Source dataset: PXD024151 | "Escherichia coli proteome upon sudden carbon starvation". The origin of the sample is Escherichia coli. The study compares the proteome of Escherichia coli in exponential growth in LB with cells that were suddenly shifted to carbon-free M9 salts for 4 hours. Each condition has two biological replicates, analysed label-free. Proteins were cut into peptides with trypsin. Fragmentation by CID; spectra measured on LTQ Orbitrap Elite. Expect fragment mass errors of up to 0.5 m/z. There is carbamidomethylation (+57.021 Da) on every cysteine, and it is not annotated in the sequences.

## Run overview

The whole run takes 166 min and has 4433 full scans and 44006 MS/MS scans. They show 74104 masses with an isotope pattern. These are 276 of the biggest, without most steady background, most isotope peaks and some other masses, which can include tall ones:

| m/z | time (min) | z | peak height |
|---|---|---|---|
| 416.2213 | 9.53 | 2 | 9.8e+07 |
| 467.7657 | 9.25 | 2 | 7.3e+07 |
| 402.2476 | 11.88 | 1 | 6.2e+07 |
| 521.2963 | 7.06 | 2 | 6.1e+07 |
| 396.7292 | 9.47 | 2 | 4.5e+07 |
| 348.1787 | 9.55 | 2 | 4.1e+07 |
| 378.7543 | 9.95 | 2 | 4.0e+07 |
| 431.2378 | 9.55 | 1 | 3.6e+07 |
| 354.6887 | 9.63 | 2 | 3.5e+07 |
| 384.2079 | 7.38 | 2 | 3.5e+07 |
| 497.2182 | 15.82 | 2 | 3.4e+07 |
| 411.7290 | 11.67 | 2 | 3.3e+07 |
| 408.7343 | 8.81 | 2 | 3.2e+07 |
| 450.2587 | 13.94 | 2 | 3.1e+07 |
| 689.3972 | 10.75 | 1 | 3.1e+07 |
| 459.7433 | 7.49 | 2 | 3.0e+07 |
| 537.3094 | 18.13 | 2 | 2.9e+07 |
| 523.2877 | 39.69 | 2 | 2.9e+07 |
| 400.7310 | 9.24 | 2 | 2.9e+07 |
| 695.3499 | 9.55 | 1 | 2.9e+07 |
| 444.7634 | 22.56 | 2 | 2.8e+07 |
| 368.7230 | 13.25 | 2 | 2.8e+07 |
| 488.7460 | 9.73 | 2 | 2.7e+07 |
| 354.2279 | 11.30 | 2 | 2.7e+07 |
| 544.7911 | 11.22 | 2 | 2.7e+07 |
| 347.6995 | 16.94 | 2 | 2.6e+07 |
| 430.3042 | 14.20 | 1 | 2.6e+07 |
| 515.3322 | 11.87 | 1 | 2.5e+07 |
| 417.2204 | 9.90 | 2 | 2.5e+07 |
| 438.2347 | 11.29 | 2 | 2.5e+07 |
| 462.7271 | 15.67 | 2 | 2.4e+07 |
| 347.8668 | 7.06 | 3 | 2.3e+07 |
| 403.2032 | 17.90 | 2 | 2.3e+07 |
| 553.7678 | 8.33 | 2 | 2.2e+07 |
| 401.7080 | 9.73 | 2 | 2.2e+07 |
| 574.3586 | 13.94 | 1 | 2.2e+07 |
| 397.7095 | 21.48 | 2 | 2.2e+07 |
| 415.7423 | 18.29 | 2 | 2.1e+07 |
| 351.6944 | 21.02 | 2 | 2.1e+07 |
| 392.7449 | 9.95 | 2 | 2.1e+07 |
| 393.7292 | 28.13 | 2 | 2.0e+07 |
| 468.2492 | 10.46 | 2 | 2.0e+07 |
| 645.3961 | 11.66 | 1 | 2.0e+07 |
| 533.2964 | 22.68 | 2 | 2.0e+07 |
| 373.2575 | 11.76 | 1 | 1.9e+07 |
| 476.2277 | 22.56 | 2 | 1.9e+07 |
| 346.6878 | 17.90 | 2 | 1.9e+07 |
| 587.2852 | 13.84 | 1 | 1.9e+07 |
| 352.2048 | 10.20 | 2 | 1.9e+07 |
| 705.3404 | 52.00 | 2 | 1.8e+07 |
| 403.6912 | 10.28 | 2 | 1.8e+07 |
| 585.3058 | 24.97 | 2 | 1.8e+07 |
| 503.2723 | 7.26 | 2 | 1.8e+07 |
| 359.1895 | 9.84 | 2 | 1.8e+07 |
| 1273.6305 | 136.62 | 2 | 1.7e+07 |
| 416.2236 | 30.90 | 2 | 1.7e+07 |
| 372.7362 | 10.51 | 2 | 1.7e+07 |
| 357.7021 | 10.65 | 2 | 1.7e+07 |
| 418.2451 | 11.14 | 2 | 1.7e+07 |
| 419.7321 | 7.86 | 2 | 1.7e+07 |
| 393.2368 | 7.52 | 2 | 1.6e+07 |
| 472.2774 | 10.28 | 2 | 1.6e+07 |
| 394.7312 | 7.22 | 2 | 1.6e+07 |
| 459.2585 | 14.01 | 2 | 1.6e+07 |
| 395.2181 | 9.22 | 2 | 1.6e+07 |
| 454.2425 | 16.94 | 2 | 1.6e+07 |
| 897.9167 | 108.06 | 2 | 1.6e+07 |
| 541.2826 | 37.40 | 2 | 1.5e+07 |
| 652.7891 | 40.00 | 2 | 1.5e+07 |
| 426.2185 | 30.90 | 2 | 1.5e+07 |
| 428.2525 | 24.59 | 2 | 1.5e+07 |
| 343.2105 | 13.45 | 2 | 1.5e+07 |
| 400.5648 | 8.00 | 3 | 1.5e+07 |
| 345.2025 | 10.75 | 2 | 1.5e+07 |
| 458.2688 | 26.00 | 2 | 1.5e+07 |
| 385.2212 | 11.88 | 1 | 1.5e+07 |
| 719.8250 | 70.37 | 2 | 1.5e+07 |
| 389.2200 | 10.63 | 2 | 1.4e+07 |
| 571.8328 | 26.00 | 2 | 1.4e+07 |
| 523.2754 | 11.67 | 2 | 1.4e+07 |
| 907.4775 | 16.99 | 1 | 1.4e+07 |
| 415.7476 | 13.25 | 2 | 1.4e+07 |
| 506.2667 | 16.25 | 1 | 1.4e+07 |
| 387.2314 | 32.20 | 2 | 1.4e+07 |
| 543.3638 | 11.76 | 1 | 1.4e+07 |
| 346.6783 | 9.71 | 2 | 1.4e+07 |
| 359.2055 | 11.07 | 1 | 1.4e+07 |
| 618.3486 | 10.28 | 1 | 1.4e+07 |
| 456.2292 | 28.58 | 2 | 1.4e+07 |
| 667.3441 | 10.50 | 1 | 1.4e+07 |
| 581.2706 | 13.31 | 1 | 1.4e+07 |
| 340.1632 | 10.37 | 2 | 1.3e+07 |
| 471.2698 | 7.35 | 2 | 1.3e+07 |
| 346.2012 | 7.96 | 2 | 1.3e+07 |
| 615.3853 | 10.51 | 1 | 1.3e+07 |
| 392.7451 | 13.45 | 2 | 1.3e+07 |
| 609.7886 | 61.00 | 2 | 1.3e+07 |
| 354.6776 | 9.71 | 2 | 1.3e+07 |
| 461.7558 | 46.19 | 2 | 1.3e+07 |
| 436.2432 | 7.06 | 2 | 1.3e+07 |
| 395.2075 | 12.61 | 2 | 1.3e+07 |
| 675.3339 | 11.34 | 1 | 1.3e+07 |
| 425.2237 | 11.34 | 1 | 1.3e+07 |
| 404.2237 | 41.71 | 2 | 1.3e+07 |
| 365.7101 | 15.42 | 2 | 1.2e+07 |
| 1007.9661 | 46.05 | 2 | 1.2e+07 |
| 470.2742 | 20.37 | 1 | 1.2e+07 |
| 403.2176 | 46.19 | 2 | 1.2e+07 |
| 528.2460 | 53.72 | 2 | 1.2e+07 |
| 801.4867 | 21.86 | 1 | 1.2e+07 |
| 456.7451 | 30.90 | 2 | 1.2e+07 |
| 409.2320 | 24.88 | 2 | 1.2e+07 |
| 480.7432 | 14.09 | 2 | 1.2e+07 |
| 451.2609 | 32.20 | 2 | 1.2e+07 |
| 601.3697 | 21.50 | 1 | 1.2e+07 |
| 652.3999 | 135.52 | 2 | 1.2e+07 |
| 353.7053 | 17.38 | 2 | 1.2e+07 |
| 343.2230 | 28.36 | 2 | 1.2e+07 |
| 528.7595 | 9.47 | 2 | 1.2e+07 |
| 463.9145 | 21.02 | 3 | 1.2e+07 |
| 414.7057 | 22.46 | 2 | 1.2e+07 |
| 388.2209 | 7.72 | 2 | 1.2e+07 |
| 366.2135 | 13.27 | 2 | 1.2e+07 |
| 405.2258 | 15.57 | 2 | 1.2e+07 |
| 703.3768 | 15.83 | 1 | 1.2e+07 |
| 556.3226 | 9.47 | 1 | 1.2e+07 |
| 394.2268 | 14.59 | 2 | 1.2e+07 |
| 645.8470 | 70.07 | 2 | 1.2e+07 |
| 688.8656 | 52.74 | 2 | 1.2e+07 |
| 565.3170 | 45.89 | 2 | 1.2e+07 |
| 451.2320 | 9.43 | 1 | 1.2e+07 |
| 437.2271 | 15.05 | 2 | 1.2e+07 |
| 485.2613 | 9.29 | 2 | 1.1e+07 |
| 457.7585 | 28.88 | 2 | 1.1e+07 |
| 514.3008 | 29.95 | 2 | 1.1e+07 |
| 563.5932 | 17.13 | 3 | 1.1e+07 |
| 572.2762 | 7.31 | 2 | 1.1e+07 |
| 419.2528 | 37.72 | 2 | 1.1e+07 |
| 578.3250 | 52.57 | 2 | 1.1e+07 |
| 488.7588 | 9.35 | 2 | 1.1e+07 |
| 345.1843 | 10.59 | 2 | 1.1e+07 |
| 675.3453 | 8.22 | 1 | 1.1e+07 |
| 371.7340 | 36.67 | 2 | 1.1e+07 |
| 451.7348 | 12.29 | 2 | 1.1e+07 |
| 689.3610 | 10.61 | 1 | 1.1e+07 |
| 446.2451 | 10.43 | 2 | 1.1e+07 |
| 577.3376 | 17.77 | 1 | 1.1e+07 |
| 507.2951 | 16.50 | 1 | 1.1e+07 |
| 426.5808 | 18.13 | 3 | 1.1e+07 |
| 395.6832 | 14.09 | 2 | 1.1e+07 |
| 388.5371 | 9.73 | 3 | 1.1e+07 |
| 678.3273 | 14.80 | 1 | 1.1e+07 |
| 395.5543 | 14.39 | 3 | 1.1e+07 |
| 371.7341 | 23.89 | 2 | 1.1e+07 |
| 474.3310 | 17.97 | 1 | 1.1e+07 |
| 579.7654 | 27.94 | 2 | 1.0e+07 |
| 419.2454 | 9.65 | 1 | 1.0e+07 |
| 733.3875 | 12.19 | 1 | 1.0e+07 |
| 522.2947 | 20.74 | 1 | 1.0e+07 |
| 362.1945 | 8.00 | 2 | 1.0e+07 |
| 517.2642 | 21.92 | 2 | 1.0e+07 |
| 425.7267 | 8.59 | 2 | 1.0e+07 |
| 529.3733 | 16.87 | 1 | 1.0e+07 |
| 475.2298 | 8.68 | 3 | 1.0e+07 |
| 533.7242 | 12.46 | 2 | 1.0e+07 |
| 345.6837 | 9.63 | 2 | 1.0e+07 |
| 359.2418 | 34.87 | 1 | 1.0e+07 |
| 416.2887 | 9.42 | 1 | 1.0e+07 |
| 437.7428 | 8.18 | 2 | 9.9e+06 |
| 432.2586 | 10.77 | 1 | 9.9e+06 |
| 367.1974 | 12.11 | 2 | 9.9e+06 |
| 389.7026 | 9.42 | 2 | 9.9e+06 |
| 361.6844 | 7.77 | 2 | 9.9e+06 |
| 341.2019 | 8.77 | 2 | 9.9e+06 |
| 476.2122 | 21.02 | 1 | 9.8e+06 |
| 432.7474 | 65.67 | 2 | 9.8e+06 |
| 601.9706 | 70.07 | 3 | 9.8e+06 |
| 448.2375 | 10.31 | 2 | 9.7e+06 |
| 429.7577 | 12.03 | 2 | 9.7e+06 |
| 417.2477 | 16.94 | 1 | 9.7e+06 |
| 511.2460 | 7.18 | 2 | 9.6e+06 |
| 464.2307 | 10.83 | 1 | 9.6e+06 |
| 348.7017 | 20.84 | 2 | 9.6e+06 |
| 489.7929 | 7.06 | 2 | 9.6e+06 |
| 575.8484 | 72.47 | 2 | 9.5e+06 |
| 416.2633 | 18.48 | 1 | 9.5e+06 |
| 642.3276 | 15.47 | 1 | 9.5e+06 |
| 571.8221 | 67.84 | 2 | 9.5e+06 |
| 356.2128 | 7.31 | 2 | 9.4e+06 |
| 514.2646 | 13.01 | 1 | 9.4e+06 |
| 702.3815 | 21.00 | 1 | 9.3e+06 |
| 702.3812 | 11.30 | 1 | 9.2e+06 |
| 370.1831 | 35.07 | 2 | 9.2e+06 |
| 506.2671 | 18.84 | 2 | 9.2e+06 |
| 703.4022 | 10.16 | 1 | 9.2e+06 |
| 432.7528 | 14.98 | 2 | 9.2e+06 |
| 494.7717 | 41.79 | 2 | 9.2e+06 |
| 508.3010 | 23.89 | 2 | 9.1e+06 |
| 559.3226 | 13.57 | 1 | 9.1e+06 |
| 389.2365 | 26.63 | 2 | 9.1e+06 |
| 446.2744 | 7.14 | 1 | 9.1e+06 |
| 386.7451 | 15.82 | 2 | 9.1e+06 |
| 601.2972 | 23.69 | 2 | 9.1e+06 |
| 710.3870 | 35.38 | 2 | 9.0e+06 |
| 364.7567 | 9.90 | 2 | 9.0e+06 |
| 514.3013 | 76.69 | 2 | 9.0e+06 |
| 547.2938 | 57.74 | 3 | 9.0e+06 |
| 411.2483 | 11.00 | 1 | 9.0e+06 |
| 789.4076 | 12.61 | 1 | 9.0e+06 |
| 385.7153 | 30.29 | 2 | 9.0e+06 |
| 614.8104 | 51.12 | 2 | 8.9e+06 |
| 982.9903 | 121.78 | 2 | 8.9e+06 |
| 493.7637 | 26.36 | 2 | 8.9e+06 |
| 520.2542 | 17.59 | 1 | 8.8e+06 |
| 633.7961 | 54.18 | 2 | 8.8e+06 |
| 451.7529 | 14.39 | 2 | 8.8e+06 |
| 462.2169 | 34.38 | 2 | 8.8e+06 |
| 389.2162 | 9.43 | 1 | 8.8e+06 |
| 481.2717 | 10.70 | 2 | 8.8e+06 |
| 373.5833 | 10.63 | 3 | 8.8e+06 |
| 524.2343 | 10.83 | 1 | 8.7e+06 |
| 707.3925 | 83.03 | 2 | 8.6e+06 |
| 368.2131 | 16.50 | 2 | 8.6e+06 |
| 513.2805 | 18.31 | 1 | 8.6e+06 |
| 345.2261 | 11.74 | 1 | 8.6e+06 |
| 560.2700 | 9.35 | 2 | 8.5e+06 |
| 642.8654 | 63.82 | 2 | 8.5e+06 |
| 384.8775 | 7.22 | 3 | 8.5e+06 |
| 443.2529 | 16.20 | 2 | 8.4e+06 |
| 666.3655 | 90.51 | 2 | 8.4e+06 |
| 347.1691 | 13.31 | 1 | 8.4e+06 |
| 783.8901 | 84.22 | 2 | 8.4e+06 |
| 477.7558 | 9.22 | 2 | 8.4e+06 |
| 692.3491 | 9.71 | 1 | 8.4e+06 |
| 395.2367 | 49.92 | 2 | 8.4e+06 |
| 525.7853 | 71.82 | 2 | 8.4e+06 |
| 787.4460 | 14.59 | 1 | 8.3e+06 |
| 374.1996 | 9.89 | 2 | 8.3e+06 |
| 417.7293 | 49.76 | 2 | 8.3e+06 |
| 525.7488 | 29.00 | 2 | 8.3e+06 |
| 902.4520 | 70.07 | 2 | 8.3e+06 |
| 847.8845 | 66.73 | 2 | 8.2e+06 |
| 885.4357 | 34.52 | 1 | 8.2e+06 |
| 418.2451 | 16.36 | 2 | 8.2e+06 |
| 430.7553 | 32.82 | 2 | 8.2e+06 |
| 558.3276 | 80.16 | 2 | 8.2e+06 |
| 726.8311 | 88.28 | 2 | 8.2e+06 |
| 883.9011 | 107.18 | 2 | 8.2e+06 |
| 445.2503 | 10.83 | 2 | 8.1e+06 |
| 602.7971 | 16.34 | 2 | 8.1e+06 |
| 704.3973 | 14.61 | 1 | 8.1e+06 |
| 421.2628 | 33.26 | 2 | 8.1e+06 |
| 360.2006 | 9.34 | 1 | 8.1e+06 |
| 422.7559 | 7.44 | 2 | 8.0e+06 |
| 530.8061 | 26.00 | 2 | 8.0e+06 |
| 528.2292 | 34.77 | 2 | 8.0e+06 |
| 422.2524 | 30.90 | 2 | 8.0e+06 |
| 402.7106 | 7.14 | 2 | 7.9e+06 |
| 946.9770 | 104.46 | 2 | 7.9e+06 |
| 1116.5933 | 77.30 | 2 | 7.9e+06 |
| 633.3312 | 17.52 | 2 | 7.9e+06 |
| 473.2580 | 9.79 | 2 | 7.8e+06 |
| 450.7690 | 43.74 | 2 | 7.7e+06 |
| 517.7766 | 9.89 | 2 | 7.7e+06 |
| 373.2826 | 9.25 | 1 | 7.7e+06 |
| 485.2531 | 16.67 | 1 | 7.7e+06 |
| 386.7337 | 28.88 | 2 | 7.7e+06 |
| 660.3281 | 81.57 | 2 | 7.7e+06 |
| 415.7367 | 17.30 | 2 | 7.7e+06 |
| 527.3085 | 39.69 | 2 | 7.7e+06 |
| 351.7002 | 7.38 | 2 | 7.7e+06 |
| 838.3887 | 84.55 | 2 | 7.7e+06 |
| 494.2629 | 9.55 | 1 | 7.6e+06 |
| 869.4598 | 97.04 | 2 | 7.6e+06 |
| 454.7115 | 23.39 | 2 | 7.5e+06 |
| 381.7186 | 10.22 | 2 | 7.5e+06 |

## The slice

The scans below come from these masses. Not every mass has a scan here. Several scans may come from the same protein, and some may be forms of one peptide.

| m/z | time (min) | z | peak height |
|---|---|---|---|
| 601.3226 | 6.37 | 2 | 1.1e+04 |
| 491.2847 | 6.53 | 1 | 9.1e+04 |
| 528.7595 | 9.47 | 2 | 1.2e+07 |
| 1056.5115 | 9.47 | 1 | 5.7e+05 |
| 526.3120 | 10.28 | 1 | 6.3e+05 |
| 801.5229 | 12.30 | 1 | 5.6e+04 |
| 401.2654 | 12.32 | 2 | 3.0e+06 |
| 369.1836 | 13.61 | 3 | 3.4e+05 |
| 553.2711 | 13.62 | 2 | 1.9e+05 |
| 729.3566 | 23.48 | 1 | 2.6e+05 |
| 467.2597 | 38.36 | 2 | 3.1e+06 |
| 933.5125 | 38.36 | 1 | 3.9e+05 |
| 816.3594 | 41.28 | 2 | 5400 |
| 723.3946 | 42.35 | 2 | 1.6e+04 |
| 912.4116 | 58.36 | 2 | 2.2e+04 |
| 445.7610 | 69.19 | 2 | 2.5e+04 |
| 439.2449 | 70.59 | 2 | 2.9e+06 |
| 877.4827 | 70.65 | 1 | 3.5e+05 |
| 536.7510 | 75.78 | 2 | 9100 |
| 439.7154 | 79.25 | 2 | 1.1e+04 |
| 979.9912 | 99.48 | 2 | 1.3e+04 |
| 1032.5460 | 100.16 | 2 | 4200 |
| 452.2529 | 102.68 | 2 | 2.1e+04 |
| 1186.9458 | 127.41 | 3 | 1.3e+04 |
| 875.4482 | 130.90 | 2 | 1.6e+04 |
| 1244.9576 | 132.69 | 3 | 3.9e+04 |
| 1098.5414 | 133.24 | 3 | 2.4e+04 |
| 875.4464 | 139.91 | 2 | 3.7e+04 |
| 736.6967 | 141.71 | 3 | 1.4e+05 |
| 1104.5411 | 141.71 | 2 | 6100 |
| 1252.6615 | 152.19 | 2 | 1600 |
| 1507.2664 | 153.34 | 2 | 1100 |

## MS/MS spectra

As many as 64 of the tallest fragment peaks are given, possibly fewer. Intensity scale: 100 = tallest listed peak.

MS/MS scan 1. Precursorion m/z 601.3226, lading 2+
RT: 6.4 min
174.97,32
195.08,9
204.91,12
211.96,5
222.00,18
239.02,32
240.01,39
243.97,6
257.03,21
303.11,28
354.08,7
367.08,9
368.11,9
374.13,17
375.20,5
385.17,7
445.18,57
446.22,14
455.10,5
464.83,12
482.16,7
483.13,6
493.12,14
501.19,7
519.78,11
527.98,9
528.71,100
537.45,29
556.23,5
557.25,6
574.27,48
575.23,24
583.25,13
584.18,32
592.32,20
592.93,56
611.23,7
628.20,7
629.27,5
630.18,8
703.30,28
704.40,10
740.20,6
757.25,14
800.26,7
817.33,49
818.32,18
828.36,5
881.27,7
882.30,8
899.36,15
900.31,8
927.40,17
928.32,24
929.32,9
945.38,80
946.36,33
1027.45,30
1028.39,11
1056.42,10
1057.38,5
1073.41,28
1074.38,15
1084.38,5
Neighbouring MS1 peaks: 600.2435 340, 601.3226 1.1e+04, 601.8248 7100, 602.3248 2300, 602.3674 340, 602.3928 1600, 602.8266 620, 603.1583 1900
Proposed peptide: KQQNEEAAKR (secure)
Source protein: Dihydrolipoyllysine-residue acetyltransferase component of pyruvate dehydrogenase complex (aceF, P06959)
Matched peaks:
y8+ 945.38
y4+ 445.18
y7+ 817.33
y5+ 574.27
b2-NH3+ 240.01
y8+ M+1 946.36
b2-H2O+ 239.02
y1+ 174.97
b9+ 1027.45
y9++ 537.45
y9+ 1073.41
y2+ 303.11
y6+ 703.30
y8-NH3+ 928.32
y5+ M+1 575.23
b2+ 257.03
prec-H2O++ 592.32
y7+ M+1 818.32
y3+ 374.13
y8-H2O+ 927.40
y9+ M+1 1074.38
b8+ 899.36
y4+ M+1 446.22
b6+ 757.25
b9+ M+1 1028.39
y9-NH3+ 1056.42
y6+ M+1 704.40
b3-NH3+ 368.11
b3-H2O+ 367.08
y8-NH3+ M+1 929.32
b8-NH3+ 882.30
b8+ M+1 900.31
b5+ 628.20
b3+ 385.17
b4-NH3+ 482.16
b8-H2O+ 881.27
b5-NH3+ 611.23
b6-NH3+ 740.20
y5-NH3+ 557.25
b7+ 828.36
y9-NH3+ M+1 1057.38
y5-H2O+ 556.23
y3+ M+1 375.20

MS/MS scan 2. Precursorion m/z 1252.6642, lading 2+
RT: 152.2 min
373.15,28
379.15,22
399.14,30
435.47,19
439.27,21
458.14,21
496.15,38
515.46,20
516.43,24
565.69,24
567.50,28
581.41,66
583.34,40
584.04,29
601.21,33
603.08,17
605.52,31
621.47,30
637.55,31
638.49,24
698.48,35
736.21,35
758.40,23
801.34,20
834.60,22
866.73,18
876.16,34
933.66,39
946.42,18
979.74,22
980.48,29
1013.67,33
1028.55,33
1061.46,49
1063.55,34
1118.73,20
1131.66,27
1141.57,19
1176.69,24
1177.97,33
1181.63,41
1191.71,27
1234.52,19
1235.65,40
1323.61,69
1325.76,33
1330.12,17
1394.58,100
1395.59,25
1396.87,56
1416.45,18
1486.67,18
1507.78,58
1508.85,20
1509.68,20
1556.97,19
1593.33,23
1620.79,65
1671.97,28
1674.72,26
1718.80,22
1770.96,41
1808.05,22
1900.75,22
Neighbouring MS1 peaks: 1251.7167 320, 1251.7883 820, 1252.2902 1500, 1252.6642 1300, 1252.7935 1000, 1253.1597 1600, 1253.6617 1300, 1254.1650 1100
Proposed peptide: [Formyl]-DATGIDPVSLIAFDKVVMTADAVK (uncertain)
Source protein: Large ribosomal subunit protein uL4 (rplD, P60725), if the peptide is right
Matched peaks:
y13+ 1394.58
y12+ 1323.61
y15+ 1620.79
y14+ 1507.78
y10+ 1061.46
b12+ 1181.63
b6-H2O+ 583.34
y9+ 933.66
b6+ 601.21
b4+ 373.15
y13+ M+1 1395.59
y11+ 1176.69
b18+ 1900.75
y8+ 834.60
a5+ 458.14
y14+ M+1 1508.85

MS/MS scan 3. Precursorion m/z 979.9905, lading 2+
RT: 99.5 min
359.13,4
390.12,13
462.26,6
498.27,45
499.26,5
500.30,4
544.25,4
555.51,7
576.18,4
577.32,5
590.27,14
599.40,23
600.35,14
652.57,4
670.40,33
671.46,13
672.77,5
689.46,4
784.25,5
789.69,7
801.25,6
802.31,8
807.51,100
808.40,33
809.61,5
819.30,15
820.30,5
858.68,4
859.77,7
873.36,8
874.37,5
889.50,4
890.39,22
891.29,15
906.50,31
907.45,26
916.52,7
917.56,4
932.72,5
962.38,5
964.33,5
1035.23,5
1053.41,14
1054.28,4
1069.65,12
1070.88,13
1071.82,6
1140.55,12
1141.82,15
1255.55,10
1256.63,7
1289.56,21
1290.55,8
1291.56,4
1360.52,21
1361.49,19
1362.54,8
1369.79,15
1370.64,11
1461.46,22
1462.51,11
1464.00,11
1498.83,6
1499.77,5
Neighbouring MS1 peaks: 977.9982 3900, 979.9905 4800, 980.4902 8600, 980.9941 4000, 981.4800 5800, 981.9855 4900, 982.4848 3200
Proposed peptide: [Delta:H(2)C(2)]-SEFAENDAYVHATPLIR (probable)
Source protein: Dihydrolipoyllysine-residue acetyltransferase component of pyruvate dehydrogenase complex (aceF, P06959)
Matched peaks:
y7+ 807.51
y4+ 498.27
y6+ 670.40
y7+ M+1 808.40
y8+ 906.50
y5+ 599.40
b8+ 890.39
b12+ 1360.52
b11+ 1289.56
b12+ M+1 1361.49
b8+ M+1 891.29
b7+ 819.30
y12+ 1369.79
b9+ 1053.41
b5+ 590.27
y6+ M+1 671.46
b3+ 390.12
y9+ 1069.65
y10+ 1140.55
y12+ M+1 1370.64
y11+ 1255.55
b8-NH3+ 873.36
b7-NH3+ 802.31
b11+ M+1 1290.55
y11+ M+1 1256.63
b7-H2O+ 801.25
y13+ 1498.83
y13+ M+1 1499.77
y4+ M+1 499.26
b8-NH3+ M+1 874.37
b7+ M+1 820.30
b9+ M+1 1054.28
y8-NH3+ 889.50

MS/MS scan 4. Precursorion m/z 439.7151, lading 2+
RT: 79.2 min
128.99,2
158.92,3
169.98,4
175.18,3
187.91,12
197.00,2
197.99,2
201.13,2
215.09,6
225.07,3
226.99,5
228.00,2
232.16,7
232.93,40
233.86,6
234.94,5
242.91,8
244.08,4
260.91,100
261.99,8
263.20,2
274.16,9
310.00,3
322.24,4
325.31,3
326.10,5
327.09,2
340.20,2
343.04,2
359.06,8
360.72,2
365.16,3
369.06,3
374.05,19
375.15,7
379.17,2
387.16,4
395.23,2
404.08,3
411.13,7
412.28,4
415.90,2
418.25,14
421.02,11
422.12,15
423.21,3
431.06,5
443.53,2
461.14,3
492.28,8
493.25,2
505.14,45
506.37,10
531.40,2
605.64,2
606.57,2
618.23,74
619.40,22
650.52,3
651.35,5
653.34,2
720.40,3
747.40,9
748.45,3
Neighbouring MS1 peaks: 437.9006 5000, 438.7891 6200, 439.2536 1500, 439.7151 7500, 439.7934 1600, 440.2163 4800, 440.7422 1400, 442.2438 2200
Proposed peptide: MEISWGR (secure)
Source protein: Na(+)/H(+) antiporter NhaB (nhaB, P0AFA8)
Matched peaks:
b2+ 260.91
y5+ 618.23
y4+ 505.14
a2+ 232.93
y5+ M+1 619.40
b3+ 374.05
y3+ 418.25
y6+ 747.40
b2-H2O+ 242.91
y2+ 232.16
b3+ M+1 375.15
b4+ 461.14
imm(W) 158.92
y6+ M+1 748.45

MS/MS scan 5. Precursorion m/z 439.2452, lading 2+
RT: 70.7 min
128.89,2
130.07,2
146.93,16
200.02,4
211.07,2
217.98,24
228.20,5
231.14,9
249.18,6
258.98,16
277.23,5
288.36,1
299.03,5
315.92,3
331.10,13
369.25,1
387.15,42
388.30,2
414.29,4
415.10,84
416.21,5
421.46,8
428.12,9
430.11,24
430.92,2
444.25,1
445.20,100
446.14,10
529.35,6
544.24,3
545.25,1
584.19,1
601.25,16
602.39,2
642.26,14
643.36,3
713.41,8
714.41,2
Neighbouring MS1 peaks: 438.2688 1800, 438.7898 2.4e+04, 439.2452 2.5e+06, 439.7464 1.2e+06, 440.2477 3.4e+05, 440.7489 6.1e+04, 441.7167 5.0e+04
Proposed peptide: EFGVNLAK (secure)
Source protein: Dihydrolipoyllysine-residue acetyltransferase component of pyruvate dehydrogenase complex (aceF, P06959)
Matched peaks:
y4+ 445.20
b4-H2O+ 415.10
prec-H2O++ 430.11
y2+ 217.98
y6+ 601.25
b2-H2O+ 258.98
y1+ 146.93
b6-H2O+ 642.26
y3+ 331.10
y4+ M+1 446.14
y4-NH3+ 428.12
b7-H2O+ 713.41
b4-H2O+ M+1 416.21
y2-H2O+ 200.02
y5+ 544.24
b3-H2O+ 315.92
b6-H2O+ M+1 643.36
y1-NH3+ 130.07
y6+ M+1 602.39
b7-H2O+ M+1 714.41
y5+ M+1 545.25

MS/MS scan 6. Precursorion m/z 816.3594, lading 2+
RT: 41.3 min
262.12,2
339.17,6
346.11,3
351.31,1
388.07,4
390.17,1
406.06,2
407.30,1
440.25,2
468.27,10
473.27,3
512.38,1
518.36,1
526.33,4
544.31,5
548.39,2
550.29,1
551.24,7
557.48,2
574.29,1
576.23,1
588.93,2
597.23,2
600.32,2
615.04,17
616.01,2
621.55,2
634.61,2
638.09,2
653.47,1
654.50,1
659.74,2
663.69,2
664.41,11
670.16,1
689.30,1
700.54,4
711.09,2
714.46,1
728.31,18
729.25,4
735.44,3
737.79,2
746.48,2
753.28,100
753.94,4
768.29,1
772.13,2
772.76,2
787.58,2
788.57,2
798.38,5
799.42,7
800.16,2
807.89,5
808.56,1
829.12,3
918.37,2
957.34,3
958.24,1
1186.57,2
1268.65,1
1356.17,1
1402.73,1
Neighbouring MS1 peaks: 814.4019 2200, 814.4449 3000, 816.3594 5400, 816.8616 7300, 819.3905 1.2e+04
Proposed peptide: TEDTDLQDDSHIDK (probable)
Source protein: Na(+)/H(+) antiporter NhaB (nhaB, P0AFA8)
Matched peaks:
b5-H2O+ 544.31
y7+ 829.12
b3+ 346.11
y8+ 957.34
y2+ 262.12
y8+ M+1 958.24

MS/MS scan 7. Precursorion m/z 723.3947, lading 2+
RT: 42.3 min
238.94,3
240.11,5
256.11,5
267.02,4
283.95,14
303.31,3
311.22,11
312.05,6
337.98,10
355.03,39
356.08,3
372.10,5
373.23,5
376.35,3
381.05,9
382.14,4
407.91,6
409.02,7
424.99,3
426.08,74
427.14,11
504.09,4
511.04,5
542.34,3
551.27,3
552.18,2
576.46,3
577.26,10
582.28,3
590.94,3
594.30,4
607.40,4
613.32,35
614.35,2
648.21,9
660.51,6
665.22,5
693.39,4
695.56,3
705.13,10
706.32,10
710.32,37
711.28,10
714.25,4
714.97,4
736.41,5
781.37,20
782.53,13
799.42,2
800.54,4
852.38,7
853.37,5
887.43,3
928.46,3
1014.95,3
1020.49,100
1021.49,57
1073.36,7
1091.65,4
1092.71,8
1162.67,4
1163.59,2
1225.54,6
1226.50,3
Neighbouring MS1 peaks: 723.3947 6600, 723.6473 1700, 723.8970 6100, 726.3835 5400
Proposed peptide: [Delta:H(2)C(2)]-QEAAPAAAPAPAAGVK (probable)
Source protein: Dihydrolipoyllysine-residue acetyltransferase component of pyruvate dehydrogenase complex (aceF, P06959)
Matched peaks:
y12+ 1020.49
b4+ 426.08
y12+ M+1 1021.49
b3+ 355.03
y8+ 710.32
y7+ 613.32
y9+ 781.37
b2+ 283.95
y9+ M+1 782.53
b3-NH3+ 337.98
b6-NH3+ 577.26
y8+ M+1 711.28
b7-NH3+ 648.21
b4-NH3+ 409.02
y10+ 852.38
a2+ 256.11
b7+ 665.22
b8+ 736.41
y13+ 1091.65
b2-NH3+ 267.02
y14+ 1162.67
b6+ 594.30
y8-NH3+ 693.39
prec-H2O++ 714.25
y6+ 542.34
y7+ M+1 614.35
y14+ M+1 1163.59

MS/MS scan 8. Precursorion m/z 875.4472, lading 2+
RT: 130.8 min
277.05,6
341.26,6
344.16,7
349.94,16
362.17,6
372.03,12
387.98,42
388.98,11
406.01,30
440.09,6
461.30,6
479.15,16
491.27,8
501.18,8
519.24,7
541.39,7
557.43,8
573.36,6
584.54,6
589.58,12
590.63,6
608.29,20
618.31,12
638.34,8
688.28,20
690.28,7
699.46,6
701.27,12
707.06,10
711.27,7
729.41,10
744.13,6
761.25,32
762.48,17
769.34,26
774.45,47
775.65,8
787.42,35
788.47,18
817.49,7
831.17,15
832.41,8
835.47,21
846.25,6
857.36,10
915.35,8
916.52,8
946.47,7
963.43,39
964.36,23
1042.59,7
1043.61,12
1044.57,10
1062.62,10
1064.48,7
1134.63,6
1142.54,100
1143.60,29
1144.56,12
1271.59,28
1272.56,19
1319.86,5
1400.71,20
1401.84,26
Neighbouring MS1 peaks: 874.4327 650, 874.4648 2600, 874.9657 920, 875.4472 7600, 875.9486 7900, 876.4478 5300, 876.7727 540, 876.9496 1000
Proposed peptide: VVMTADAVKQVEEM[Oxidation]LA (secure)
Source protein: Large ribosomal subunit protein uL4 (rplD, P60725)
Matched peaks:
b11+ 1142.54
b14++ 774.45
y8+ 963.43
b8+ 787.42
b11+ M+1 1143.60
b12+ 1271.59
b8-H2O+ 769.34
y8+ M+1 964.36
y7+ 835.47
y5+ 608.29
b7+ 688.28
b13+ 1400.71
b12+ M+1 1272.56
b8+ M+1 788.47
y3+ 349.94
y4+ 479.15
b15++ 831.17
b10+ 1043.61
y9+ 1062.62
y6+ 707.06
b10+ M+1 1044.57
b9+ 915.35
y6-NH3+ 690.28
y8-NH3+ 946.47
y4-H2O+ 461.30

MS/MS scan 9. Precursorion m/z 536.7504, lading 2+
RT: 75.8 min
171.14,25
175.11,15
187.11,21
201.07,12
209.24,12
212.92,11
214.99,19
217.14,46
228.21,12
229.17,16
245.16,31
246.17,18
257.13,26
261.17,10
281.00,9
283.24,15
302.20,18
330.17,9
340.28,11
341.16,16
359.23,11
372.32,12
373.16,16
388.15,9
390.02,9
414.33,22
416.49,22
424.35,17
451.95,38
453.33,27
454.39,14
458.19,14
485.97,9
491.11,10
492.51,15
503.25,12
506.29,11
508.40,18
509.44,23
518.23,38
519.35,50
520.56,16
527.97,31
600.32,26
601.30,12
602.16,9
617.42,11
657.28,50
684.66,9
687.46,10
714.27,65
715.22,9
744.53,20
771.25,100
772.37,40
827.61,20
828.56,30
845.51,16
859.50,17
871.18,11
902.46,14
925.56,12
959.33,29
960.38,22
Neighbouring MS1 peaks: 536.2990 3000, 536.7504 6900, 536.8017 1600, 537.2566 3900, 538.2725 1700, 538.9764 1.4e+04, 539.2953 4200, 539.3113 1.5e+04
Proposed peptide: LGMGGGFYDR (secure)
Source protein: 5-formyltetrahydrofolate cyclo-ligase (ygfA, P0AC29)
Matched peaks:
y7+ 771.25
y6+ 714.27
y5+ 657.28
y7+ M+1 772.37
y8++ 451.95
prec-H2O++ 527.97
y9+ 959.33
y3+ 453.33
y4+ 600.32
b2+ 171.14
y9+ M+1 960.38
b3+ 302.20
b4-H2O+ 341.16
y1+ 175.11
y8+ 902.46
y4+ M+1 601.30
b4+ 359.23
y6+ M+1 715.22

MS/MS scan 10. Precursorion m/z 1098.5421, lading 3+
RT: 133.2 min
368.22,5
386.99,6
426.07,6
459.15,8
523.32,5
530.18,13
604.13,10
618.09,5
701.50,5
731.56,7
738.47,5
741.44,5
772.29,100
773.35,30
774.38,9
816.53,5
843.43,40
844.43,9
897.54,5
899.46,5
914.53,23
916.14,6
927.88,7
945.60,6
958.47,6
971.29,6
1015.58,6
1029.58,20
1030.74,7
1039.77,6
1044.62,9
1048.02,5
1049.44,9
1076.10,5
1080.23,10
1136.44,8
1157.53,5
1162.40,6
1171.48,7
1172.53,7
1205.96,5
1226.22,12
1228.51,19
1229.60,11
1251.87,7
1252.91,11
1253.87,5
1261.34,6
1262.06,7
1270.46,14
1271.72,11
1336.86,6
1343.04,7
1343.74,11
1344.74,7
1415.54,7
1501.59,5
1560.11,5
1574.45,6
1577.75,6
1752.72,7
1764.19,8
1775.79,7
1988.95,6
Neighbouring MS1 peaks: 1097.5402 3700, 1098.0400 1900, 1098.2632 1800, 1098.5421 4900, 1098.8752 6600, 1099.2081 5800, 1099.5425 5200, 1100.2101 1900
Proposed peptide: VSVGDKTQTGALIM[Oxidation]IFDSADGAADAAPAQAEEK (probable)
Source protein: Dihydrolipoyllysine-residue acetyltransferase component of pyruvate dehydrogenase complex (aceF, P06959)
Matched peaks:
y7+ 772.29
y8+ 843.43
y7+ M+1 773.35
y9+ 914.53
y10+ 1029.58
y13+ 1228.51
b13+ 1270.46
b25++ 1226.22
y13+ M+1 1229.60
b26-H2O++ or b13-H2O+ 1252.91
y14+ 1343.74
y5+ 604.13
b11+ 1044.62
y8+ M+1 844.43
y14+ M+1 1344.74
y10+ M+1 1030.74
y12+ 1171.48
b32++ 1574.45
b28-H2O++ 1336.86
b9-NH3+ 899.46
b12+ 1157.53
y16+ 1501.59

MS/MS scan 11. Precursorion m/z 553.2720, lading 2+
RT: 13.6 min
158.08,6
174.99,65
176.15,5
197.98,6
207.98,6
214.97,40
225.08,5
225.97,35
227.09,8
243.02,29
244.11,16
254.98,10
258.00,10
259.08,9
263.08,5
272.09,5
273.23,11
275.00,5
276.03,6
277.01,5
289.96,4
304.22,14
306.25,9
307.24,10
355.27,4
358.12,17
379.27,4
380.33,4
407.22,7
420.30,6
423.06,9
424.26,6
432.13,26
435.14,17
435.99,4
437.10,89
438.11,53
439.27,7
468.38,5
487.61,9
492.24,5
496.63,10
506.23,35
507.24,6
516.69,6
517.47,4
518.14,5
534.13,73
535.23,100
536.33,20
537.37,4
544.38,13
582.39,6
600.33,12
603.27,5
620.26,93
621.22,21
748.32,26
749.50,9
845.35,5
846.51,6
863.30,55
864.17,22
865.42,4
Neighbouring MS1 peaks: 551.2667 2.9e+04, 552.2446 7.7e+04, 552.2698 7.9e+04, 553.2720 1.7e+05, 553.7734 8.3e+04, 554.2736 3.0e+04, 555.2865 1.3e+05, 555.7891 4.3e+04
Proposed peptide: IEDKNAMER (secure)
Source protein: Uncharacterized protein YciO (yciO, P0AFR4)
Matched peaks:
y5+ 620.26
y1+ 174.99
y7+ 863.30
a2+ 214.97
y4+ 506.23
b2+ 243.02
y7++ 432.13
y6+ 748.32
y7+ M+1 864.17
y5+ M+1 621.22
y3+ 435.14
b3+ 358.12
y2+ 304.22
prec-H2O++ 544.38
b5+ 600.33
y8++ 496.63
y6+ M+1 749.50
y4+ M+1 507.24
y1-NH3+ 158.08
y5-NH3+ 603.27
y7-H2O+ 845.35
b2-H2O+ 225.08
y3+ M+1 435.99

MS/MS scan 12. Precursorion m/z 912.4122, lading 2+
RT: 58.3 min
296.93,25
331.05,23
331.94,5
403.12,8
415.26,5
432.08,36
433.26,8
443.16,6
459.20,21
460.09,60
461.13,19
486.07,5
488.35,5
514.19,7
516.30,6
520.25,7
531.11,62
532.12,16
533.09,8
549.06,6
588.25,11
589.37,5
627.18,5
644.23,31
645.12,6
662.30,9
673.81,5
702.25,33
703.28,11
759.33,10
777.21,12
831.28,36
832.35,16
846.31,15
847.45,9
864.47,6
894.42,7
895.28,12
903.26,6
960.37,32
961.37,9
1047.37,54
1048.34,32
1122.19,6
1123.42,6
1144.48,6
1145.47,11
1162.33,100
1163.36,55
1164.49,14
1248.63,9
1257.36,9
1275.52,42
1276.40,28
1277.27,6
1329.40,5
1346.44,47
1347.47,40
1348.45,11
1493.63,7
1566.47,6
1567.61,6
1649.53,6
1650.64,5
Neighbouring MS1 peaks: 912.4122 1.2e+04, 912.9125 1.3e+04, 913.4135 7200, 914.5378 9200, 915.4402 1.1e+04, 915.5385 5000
Proposed peptide: EQGYALDSEENEQGVR (secure)
Source protein: HTH-type transcriptional regulator XynR (xynR, P77300)
Matched peaks:
y10+ 1162.33
b5-H2O+ 531.11
b4-H2O+ 460.09
y10+ M+1 1163.36
y9+ 1047.37
y12+ 1346.44
y11+ 1275.52
y12+ M+1 1347.47
y7+ 831.28
y6+ 702.25
y9+ M+1 1048.34
y8+ 960.37
b6-H2O+ 644.23
y11+ M+1 1276.40
b3-H2O+ 296.93
y3+ 331.05
y4+ 459.20
y7+ M+1 832.35
b8-H2O+ 846.31
b7+ 777.21
y6+ M+1 703.28
y5+ 588.25
b7-H2O+ 759.33
b8-H2O+ M+1 847.45
b6+ 662.30
y8+ M+1 961.37
b13+ 1493.63
b5+ 549.06
b15+ 1649.53
prec-H2O++ 903.26
y10-H2O+ 1144.48
y14+ 1566.47
b8+ 864.47
y14+ M+1 1567.61
y5+ M+1 589.37
y12-NH3+ 1329.40
b15+ M+1 1650.64
y12++ 673.81

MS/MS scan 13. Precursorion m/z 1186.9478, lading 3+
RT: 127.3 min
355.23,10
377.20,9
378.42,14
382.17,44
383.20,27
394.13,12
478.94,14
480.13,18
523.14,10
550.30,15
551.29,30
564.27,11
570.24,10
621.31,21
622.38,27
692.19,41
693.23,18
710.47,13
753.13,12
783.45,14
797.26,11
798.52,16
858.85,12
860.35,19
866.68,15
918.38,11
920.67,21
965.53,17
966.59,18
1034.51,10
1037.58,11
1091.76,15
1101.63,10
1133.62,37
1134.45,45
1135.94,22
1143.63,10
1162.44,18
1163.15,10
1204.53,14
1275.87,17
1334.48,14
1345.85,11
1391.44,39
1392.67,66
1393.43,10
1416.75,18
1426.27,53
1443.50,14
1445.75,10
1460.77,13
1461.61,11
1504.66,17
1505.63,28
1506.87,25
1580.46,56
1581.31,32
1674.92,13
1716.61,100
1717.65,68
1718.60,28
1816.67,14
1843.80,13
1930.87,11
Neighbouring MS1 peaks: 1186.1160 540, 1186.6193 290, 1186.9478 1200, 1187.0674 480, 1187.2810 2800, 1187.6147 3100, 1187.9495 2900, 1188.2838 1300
Proposed peptide: QEAAPAAAPAPAAGVKEVNVPDIGGDEVEVTEVMVK (probable)
Source protein: Dihydrolipoyllysine-residue acetyltransferase component of pyruvate dehydrogenase complex (aceF, P06959)
Matched peaks:
y16+ 1716.61
y16+ M+1 1717.65
y32++ 1580.46
y21-H2O++ 1134.45
b8-H2O+ 692.19
y13+ 1391.44
b10-H2O+ 860.35
y10+ 1162.44
b5-NH3+ 480.13
b8-H2O+ M+1 693.23
y18++ 965.53
y14+ 1504.66
y12+ 1334.48
y29++ 1460.77
y16++ 858.85
y21++ 1143.63
y3+ 377.20

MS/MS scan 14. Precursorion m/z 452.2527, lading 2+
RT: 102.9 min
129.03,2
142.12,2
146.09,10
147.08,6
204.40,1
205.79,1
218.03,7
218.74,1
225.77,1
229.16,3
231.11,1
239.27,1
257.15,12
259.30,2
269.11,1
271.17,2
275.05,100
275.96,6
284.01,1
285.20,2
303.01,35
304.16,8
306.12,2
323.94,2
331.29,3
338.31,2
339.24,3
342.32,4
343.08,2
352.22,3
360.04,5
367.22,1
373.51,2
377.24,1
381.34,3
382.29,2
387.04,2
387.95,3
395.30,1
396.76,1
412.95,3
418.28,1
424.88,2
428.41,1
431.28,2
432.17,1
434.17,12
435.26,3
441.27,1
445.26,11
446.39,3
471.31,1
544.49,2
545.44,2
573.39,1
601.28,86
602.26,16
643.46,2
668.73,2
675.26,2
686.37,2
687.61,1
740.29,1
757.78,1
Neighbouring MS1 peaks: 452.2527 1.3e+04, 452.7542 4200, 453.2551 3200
Compared with scan 5, the neutral mass is about 26.01 Da heavier. Shared peaks include that scan's y1+, y2+, y3+, y4+ and y6+.
Proposed peptide: [Delta:H(2)C(2)]-EFGVNLAK (favoured)
Source protein: Dihydrolipoyllysine-residue acetyltransferase component of pyruvate dehydrogenase complex (aceF, P06959), if the peptide is right
Matched peaks:
a2+ 275.05
y6+ 601.28
b2+ 303.01
y6+ M+1 602.26
y4+ 445.26
y2+ 218.03
y1+ 147.08
b3+ 360.04
y3+ 331.29
y4+ M+1 446.39
b2-H2O+ 285.20

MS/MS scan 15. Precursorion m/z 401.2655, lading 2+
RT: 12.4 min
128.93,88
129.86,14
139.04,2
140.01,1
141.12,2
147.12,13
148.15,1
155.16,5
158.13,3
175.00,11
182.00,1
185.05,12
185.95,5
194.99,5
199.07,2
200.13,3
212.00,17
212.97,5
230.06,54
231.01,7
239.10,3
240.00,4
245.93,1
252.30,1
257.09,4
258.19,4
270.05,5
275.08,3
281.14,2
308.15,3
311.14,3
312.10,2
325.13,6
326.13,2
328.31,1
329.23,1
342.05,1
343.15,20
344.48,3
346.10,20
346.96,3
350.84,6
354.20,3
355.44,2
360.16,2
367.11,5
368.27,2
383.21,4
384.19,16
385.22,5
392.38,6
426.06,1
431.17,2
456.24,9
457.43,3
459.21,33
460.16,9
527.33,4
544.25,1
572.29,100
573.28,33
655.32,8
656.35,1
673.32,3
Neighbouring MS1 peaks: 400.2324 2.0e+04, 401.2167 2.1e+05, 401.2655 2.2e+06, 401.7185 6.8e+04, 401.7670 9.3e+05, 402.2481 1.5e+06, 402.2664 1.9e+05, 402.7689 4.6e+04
Proposed peptide: TKLLAQK (secure)
Source protein: Large ribosomal subunit protein uL4 (rplD, P60725)
Matched peaks:
y5+ 572.29
y1-H2O+ 128.93
b2+ 230.06
y5+ M+1 573.28
y4+ 459.21
y3+ 346.10
b3+ 343.15
b2-H2O+ 212.00
y1+ 147.12
b4+ 456.24
y4+ M+1 460.16
b6+ 655.32
b3-H2O+ 325.13
b5+ 527.33
y2-H2O+ 257.09
b4+ M+1 457.43
y2+ 275.08
b6+ M+1 656.35

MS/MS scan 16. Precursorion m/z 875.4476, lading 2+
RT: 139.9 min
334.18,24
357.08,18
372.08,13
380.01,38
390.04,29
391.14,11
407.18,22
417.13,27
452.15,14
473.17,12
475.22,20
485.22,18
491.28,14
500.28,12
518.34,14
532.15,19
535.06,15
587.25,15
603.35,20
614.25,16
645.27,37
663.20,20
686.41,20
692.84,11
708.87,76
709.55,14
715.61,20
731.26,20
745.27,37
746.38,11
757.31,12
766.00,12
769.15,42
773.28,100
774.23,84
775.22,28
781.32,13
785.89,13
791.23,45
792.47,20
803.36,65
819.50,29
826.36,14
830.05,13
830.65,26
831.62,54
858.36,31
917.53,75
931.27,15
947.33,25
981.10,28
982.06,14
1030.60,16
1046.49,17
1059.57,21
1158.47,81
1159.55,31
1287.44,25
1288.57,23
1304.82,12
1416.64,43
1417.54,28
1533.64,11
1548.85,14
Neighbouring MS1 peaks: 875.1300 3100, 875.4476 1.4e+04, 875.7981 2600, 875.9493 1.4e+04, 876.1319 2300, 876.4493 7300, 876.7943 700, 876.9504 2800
Proposed peptide: VVM[Oxidation]TADAVKQVEEMLA (secure)
Source protein: Large ribosomal subunit protein uL4 (rplD, P60725)
Matched peaks:
b11+ 1158.47
b13++ 708.87
b8+ 803.36
b13+ 1416.64
b11+ M+1 1159.55
y7+ 819.50
b13+ M+1 1417.54
y8+ 947.33
b12+ 1287.44
y3+ 334.18
b12+ M+1 1288.57
b10+ 1059.57
b7-H2O+ 686.41
y9+ 1046.49
b9+ 931.27
b5+ 518.34
b5-H2O+ 500.28
y14-H2O+ 1533.64

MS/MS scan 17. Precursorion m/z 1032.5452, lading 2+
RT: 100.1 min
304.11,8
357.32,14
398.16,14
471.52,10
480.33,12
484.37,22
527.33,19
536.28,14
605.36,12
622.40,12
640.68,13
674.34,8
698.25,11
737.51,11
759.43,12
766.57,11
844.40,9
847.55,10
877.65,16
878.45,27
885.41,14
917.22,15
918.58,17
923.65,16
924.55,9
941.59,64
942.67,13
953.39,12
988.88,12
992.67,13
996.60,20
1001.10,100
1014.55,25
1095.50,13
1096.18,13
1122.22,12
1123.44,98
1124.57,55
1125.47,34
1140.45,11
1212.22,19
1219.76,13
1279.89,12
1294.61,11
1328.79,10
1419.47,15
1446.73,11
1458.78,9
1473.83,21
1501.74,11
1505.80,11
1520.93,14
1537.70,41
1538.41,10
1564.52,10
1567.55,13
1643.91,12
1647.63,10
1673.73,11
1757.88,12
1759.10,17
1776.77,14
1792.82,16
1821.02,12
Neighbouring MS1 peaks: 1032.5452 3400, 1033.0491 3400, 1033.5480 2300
Proposed peptide: RAEAAPAATGGGIPGM[Oxidation]LPWPK (probable)
Source protein: Dihydrolipoyllysine-residue acetyltransferase component of pyruvate dehydrogenase complex (aceF, P06959)
Matched peaks:
b13+ 1123.44
y8+ 941.59
b13+ M+1 1124.57
b17+ 1537.70
b10-H2O+ 878.45
y4+ 527.33
y8-H2O+ 923.65
b3+ 357.32
b17-NH3+ 1520.93
b12-H2O+ 992.67
y8+ M+1 942.67
b11+ 953.39
y5-H2O+ 622.40
b19+ 1821.02
y7+ 844.40
y8-H2O+ M+1 924.55

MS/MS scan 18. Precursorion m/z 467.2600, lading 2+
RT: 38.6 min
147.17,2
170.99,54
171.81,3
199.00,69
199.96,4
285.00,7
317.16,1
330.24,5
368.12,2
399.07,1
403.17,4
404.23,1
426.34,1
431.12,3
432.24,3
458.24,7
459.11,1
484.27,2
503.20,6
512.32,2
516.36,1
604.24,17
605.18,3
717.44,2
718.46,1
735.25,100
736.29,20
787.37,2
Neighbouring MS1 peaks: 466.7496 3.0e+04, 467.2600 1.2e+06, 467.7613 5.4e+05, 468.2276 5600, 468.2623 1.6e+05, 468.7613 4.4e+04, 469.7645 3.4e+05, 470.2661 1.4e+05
Proposed peptide: VVMTADAVK (secure)
Source protein: Large ribosomal subunit protein uL4 (rplD, P60725)
Matched peaks:
y7+ 735.25
b2+ 199.00
a2+ 170.99
y7+ M+1 736.29
y6+ 604.24
prec-H2O++ 458.24
y5+ 503.20
b3+ 330.24
a4+ 403.17
b4+ 431.12
y6+ M+1 605.18
y7-H2O+ 717.44
y7++ 368.12
b8+ 787.37
y3+ 317.16
y7-H2O+ M+1 718.46

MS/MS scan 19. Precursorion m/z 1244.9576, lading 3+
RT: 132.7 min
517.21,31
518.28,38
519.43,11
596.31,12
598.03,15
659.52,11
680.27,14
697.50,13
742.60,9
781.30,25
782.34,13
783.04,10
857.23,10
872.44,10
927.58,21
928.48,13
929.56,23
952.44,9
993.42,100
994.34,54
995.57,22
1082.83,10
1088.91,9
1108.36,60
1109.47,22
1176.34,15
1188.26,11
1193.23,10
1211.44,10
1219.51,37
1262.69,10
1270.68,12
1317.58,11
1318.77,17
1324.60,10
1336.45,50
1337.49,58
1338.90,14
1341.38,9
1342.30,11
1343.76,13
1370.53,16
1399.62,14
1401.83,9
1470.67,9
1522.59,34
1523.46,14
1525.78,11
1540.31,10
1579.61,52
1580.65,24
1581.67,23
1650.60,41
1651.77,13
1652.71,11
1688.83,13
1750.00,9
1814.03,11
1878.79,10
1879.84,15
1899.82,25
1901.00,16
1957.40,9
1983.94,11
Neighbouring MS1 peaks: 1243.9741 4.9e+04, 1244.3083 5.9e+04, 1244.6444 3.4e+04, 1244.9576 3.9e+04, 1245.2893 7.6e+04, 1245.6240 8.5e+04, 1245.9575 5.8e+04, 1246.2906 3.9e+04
Proposed peptide: VVASPGQGQQFEIQASKVEVAGWVEDPDTYPMAAK (probable)
Source protein: Asparagine--tRNA ligase (asnS, P0A8M0)
Matched peaks:
y9+ 993.42
y10+ 1108.36
y9+ M+1 994.34
y14+ 1579.61
y12+ 1336.45
y15+ 1650.60
y13+ 1522.59
y5+ 517.21
y7+ 781.30
y14+ M+1 1580.65
y10+ M+1 1109.47
b26++ 1370.53
y17+ M+1 1879.84
y6+ 680.27
y13+ M+1 1523.46
y7+ M+1 782.34
y31++ 1688.83
y15+ M+1 1651.77
y24++ 1317.58
b19+ 1983.94
y17+ 1878.79
b12-NH3+ 1211.44
b13-NH3+ 1324.60
b10+ 952.44

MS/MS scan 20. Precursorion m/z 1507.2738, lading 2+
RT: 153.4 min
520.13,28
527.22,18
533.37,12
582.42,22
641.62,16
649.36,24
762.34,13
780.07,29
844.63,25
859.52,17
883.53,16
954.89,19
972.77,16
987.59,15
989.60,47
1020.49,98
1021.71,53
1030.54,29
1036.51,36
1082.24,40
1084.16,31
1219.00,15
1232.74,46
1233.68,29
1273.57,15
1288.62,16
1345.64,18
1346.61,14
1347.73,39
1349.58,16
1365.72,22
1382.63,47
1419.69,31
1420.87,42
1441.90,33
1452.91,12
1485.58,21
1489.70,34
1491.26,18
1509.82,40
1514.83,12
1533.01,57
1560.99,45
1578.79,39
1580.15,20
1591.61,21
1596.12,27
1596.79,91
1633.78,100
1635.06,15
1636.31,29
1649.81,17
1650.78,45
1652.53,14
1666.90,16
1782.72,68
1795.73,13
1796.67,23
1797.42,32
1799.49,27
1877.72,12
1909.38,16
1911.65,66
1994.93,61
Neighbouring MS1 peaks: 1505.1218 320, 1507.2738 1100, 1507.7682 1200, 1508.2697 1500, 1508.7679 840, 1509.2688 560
Proposed peptide: AVQSFLTELDNYTLADLVEENQPLYK (probable)
Source protein: HTH-type transcriptional repressor NsrR (nsrR, P0AF65)
Matched peaks:
y8+ 1020.49
b9+ 989.60
y10+ 1232.74
y11+ 1347.73
y10+ M+1 1233.68
y4+ 520.13
b8-NH3+ 859.52
b15-NH3+ 1649.81
b15+ 1666.90
y6+ 762.34
y15+ 1795.73
y13-NH3+ 1514.83
b5+ 533.37

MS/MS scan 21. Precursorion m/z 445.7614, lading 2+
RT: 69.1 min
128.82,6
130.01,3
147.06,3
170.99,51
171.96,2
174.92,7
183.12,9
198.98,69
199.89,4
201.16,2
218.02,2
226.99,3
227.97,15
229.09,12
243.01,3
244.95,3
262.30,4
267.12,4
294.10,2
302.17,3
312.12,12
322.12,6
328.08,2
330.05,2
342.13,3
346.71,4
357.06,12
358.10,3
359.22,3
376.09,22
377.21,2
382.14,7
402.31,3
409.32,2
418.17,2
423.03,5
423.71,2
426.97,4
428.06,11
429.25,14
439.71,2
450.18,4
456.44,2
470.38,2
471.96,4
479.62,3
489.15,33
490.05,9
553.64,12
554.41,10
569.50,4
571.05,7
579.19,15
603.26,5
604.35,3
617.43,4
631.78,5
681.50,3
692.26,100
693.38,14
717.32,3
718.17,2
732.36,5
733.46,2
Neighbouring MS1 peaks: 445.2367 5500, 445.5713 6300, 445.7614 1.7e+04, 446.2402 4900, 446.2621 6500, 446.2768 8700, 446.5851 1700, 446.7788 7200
Proposed peptide: VVLEQFR (secure)
Source protein: Na(+)/H(+) antiporter NhaB (nhaB, P0AFA8)
Matched peaks:
y5+ 692.26
b2+ 198.98
a2+ 170.99
y4+ 579.19
y5+ M+1 693.38
b3+ 312.12
y2+ 322.12
y3+ 450.18
b3-H2O+ 294.10

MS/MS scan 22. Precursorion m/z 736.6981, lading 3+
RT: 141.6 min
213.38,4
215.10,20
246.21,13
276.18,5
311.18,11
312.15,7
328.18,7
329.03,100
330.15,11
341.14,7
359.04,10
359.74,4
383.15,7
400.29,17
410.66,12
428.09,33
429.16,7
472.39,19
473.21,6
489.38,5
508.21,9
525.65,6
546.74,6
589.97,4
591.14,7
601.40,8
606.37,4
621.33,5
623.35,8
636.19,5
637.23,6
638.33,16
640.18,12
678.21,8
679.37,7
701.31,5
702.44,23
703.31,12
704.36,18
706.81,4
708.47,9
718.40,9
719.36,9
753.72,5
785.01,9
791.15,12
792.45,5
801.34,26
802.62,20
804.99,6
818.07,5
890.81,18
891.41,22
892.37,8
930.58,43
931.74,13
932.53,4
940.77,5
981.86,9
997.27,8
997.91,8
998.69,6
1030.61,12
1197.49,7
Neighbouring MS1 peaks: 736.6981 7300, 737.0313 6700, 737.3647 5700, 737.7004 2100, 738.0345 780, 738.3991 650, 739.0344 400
Proposed peptide: DVNVPDIGSDEVEVTEILVK plus a potassium ion in place of a proton (+37.956 Da), site not determined (probable)
Source protein: Dihydrolipoyllysine-residue acetyltransferase component of pyruvate dehydrogenase complex (aceF, P06959)
Matched peaks:
b3+ 329.03
y8+ 930.58
b4+ 428.09
y7+ 801.34
y6+ 702.44
y16++ 891.41
b2+ 215.10
y4+ 472.39
b13++ 704.36
y2+ 246.21
y8+ M+1 931.74
y6+ M+1 703.31
b6+ 640.18
b3-H2O+ 311.18
y3+ 359.04
b18++ 981.86
y14++ 785.01
b5-NH3+ 508.21
y18++ 997.27
y5+ 601.40
y3-H2O+ 341.14
b4+ M+1 429.16
b10++ 525.65
y4+ M+1 473.21
b14++ 753.72
b8-H2O+ 792.45

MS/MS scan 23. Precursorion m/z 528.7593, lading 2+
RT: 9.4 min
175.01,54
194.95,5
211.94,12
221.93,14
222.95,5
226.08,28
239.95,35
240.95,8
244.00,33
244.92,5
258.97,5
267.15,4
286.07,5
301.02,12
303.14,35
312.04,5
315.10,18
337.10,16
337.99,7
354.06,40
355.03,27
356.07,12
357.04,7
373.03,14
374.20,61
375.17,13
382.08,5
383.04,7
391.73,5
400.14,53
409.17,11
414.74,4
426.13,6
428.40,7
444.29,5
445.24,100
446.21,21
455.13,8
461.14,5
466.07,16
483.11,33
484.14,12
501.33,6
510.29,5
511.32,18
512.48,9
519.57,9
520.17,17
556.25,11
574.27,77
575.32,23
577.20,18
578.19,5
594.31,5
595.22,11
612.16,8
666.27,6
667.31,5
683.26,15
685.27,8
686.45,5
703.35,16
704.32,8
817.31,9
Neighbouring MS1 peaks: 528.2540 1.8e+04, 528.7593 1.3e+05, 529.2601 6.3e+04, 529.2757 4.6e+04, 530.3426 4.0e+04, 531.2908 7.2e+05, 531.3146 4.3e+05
Relative to scan 1, this peptide measures about 145.13 Da lighter. The peaks in common include that scan's y1+, y2+, y3+, y4+, y5+, y6+ and y7+. Shifted by that mass: that scan's b3+ to 239.95 (b2+ here), b5+ to 483.11 (b4+ here), b6+ to 612.16 (b5+ here), b7+ to 683.26 (b6+ here).
Proposed peptide: [Gln->pyro-Glu]-QQNEEAAKR (secure)
Source protein: Dihydrolipoyllysine-residue acetyltransferase component of pyruvate dehydrogenase complex (aceF, P06959)
Matched peaks:
y4+ 445.24
y5+ 574.27
y3+ 374.20
y1+ 175.01
b3+ 354.06
y2+ 303.14
b2+ 239.95
b4+ 483.11
y5+ M+1 575.32
y4+ M+1 446.21
y6+ 703.35
b4-NH3+ 466.07
b3-NH3+ 337.10
b6+ 683.26
b2-H2O+ 221.93
y3+ M+1 375.17
b4+ M+1 484.14
y7++ 409.17
y5-H2O+ 556.25
b5-NH3+ 595.22
prec-H2O++ 519.57
y7+ 817.31
y6-H2O+ 685.27
b5+ 612.16
a4+ 455.13
y6+ M+1 704.32
b6-NH3+ 666.27
y2-NH3+ 286.07

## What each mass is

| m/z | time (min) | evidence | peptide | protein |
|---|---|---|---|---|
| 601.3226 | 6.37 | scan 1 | KQQNEEAAKR | aceF |
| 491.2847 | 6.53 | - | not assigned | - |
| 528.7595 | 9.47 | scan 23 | [Gln->pyro-Glu]-QQNEEAAKR | aceF |
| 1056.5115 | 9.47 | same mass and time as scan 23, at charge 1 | [Gln->pyro-Glu]-QQNEEAAKR | aceF |
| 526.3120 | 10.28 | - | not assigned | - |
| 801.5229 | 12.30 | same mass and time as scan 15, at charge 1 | TKLLAQK | rplD |
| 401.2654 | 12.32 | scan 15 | TKLLAQK | rplD |
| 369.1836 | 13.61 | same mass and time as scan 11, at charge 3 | IEDKNAMER | yciO |
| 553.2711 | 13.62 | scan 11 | IEDKNAMER | yciO |
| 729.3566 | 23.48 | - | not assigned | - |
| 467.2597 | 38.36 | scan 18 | VVMTADAVK | rplD |
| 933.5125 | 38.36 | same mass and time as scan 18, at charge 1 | VVMTADAVK | rplD |
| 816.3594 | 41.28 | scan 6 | TEDTDLQDDSHIDK | nhaB |
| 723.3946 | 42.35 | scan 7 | [Delta:H(2)C(2)]-QEAAPAAAPAPAAGVK | aceF |
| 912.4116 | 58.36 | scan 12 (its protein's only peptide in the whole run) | EQGYALDSEENEQGVR | xynR (rests on one peptide) |
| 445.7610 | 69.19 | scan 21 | VVLEQFR | nhaB |
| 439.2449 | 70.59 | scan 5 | EFGVNLAK | aceF |
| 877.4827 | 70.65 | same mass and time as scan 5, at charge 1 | EFGVNLAK | aceF |
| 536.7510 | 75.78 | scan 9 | LGMGGGFYDR | ygfA |
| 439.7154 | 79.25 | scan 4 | MEISWGR | nhaB |
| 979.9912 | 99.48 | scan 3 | [Delta:H(2)C(2)]-SEFAENDAYVHATPLIR | aceF |
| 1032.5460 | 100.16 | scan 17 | RAEAAPAATGGGIPGM[Oxidation]LPWPK | aceF |
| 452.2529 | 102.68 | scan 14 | [Delta:H(2)C(2)]-EFGVNLAK (uncertain) | aceF, if the peptide is right |
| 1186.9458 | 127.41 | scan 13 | QEAAPAAAPAPAAGVKEVNVPDIGGDEVEVTEVMVK | aceF |
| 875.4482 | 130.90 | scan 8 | VVMTADAVKQVEEM[Oxidation]LA | rplD |
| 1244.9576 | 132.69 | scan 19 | VVASPGQGQQFEIQASKVEVAGWVEDPDTYPMAAK | asnS |
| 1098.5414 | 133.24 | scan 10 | VSVGDKTQTGALIM[Oxidation]IFDSADGAADAAPAQAEEK | aceF |
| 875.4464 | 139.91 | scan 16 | VVM[Oxidation]TADAVKQVEEMLA | rplD |
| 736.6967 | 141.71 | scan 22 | DVNVPDIGSDEVEVTEILVK and a potassium ion in place of a proton (+37.956 Da), position not fixed by the fragments | aceF |
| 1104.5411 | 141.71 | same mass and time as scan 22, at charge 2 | DVNVPDIGSDEVEVTEILVK + a potassium ion in place of a proton (+37.956 Da) (site open) | aceF |
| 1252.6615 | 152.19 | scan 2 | [Formyl]-DATGIDPVSLIAFDKVVMTADAVK (uncertain) | rplD, if the peptide is right |
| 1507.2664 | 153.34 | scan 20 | AVQSFLTELDNYTLADLVEENQPLYK | nsrR |

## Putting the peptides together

- Scans 1, 3, 5, 7, 10, 13, 17, 22 and 23: 9 peptides of Dihydrolipoyllysine-residue acetyltransferase component of pyruvate dehydrogenase complex (aceF, P06959). These scans cover residues 59-91, 107-126, 192-227, 318-334, 339-346, 371-391 and 442-451 of its 630 residues. Scan 14 may belong here too.
- Scans 4, 6 and 21: 3 peptides of Na(+)/H(+) antiporter NhaB (nhaB, P0AFA8). These scans cover residues 1-7, 173-186 and 190-196 of its 513 residues.
- Scans 8, 15, 16 and 18: 3 peptides of Large ribosomal subunit protein uL4 (rplD, P60725). These scans cover residues 131-137 and 186-201 of its 201 residues. Scan 2 may belong here too.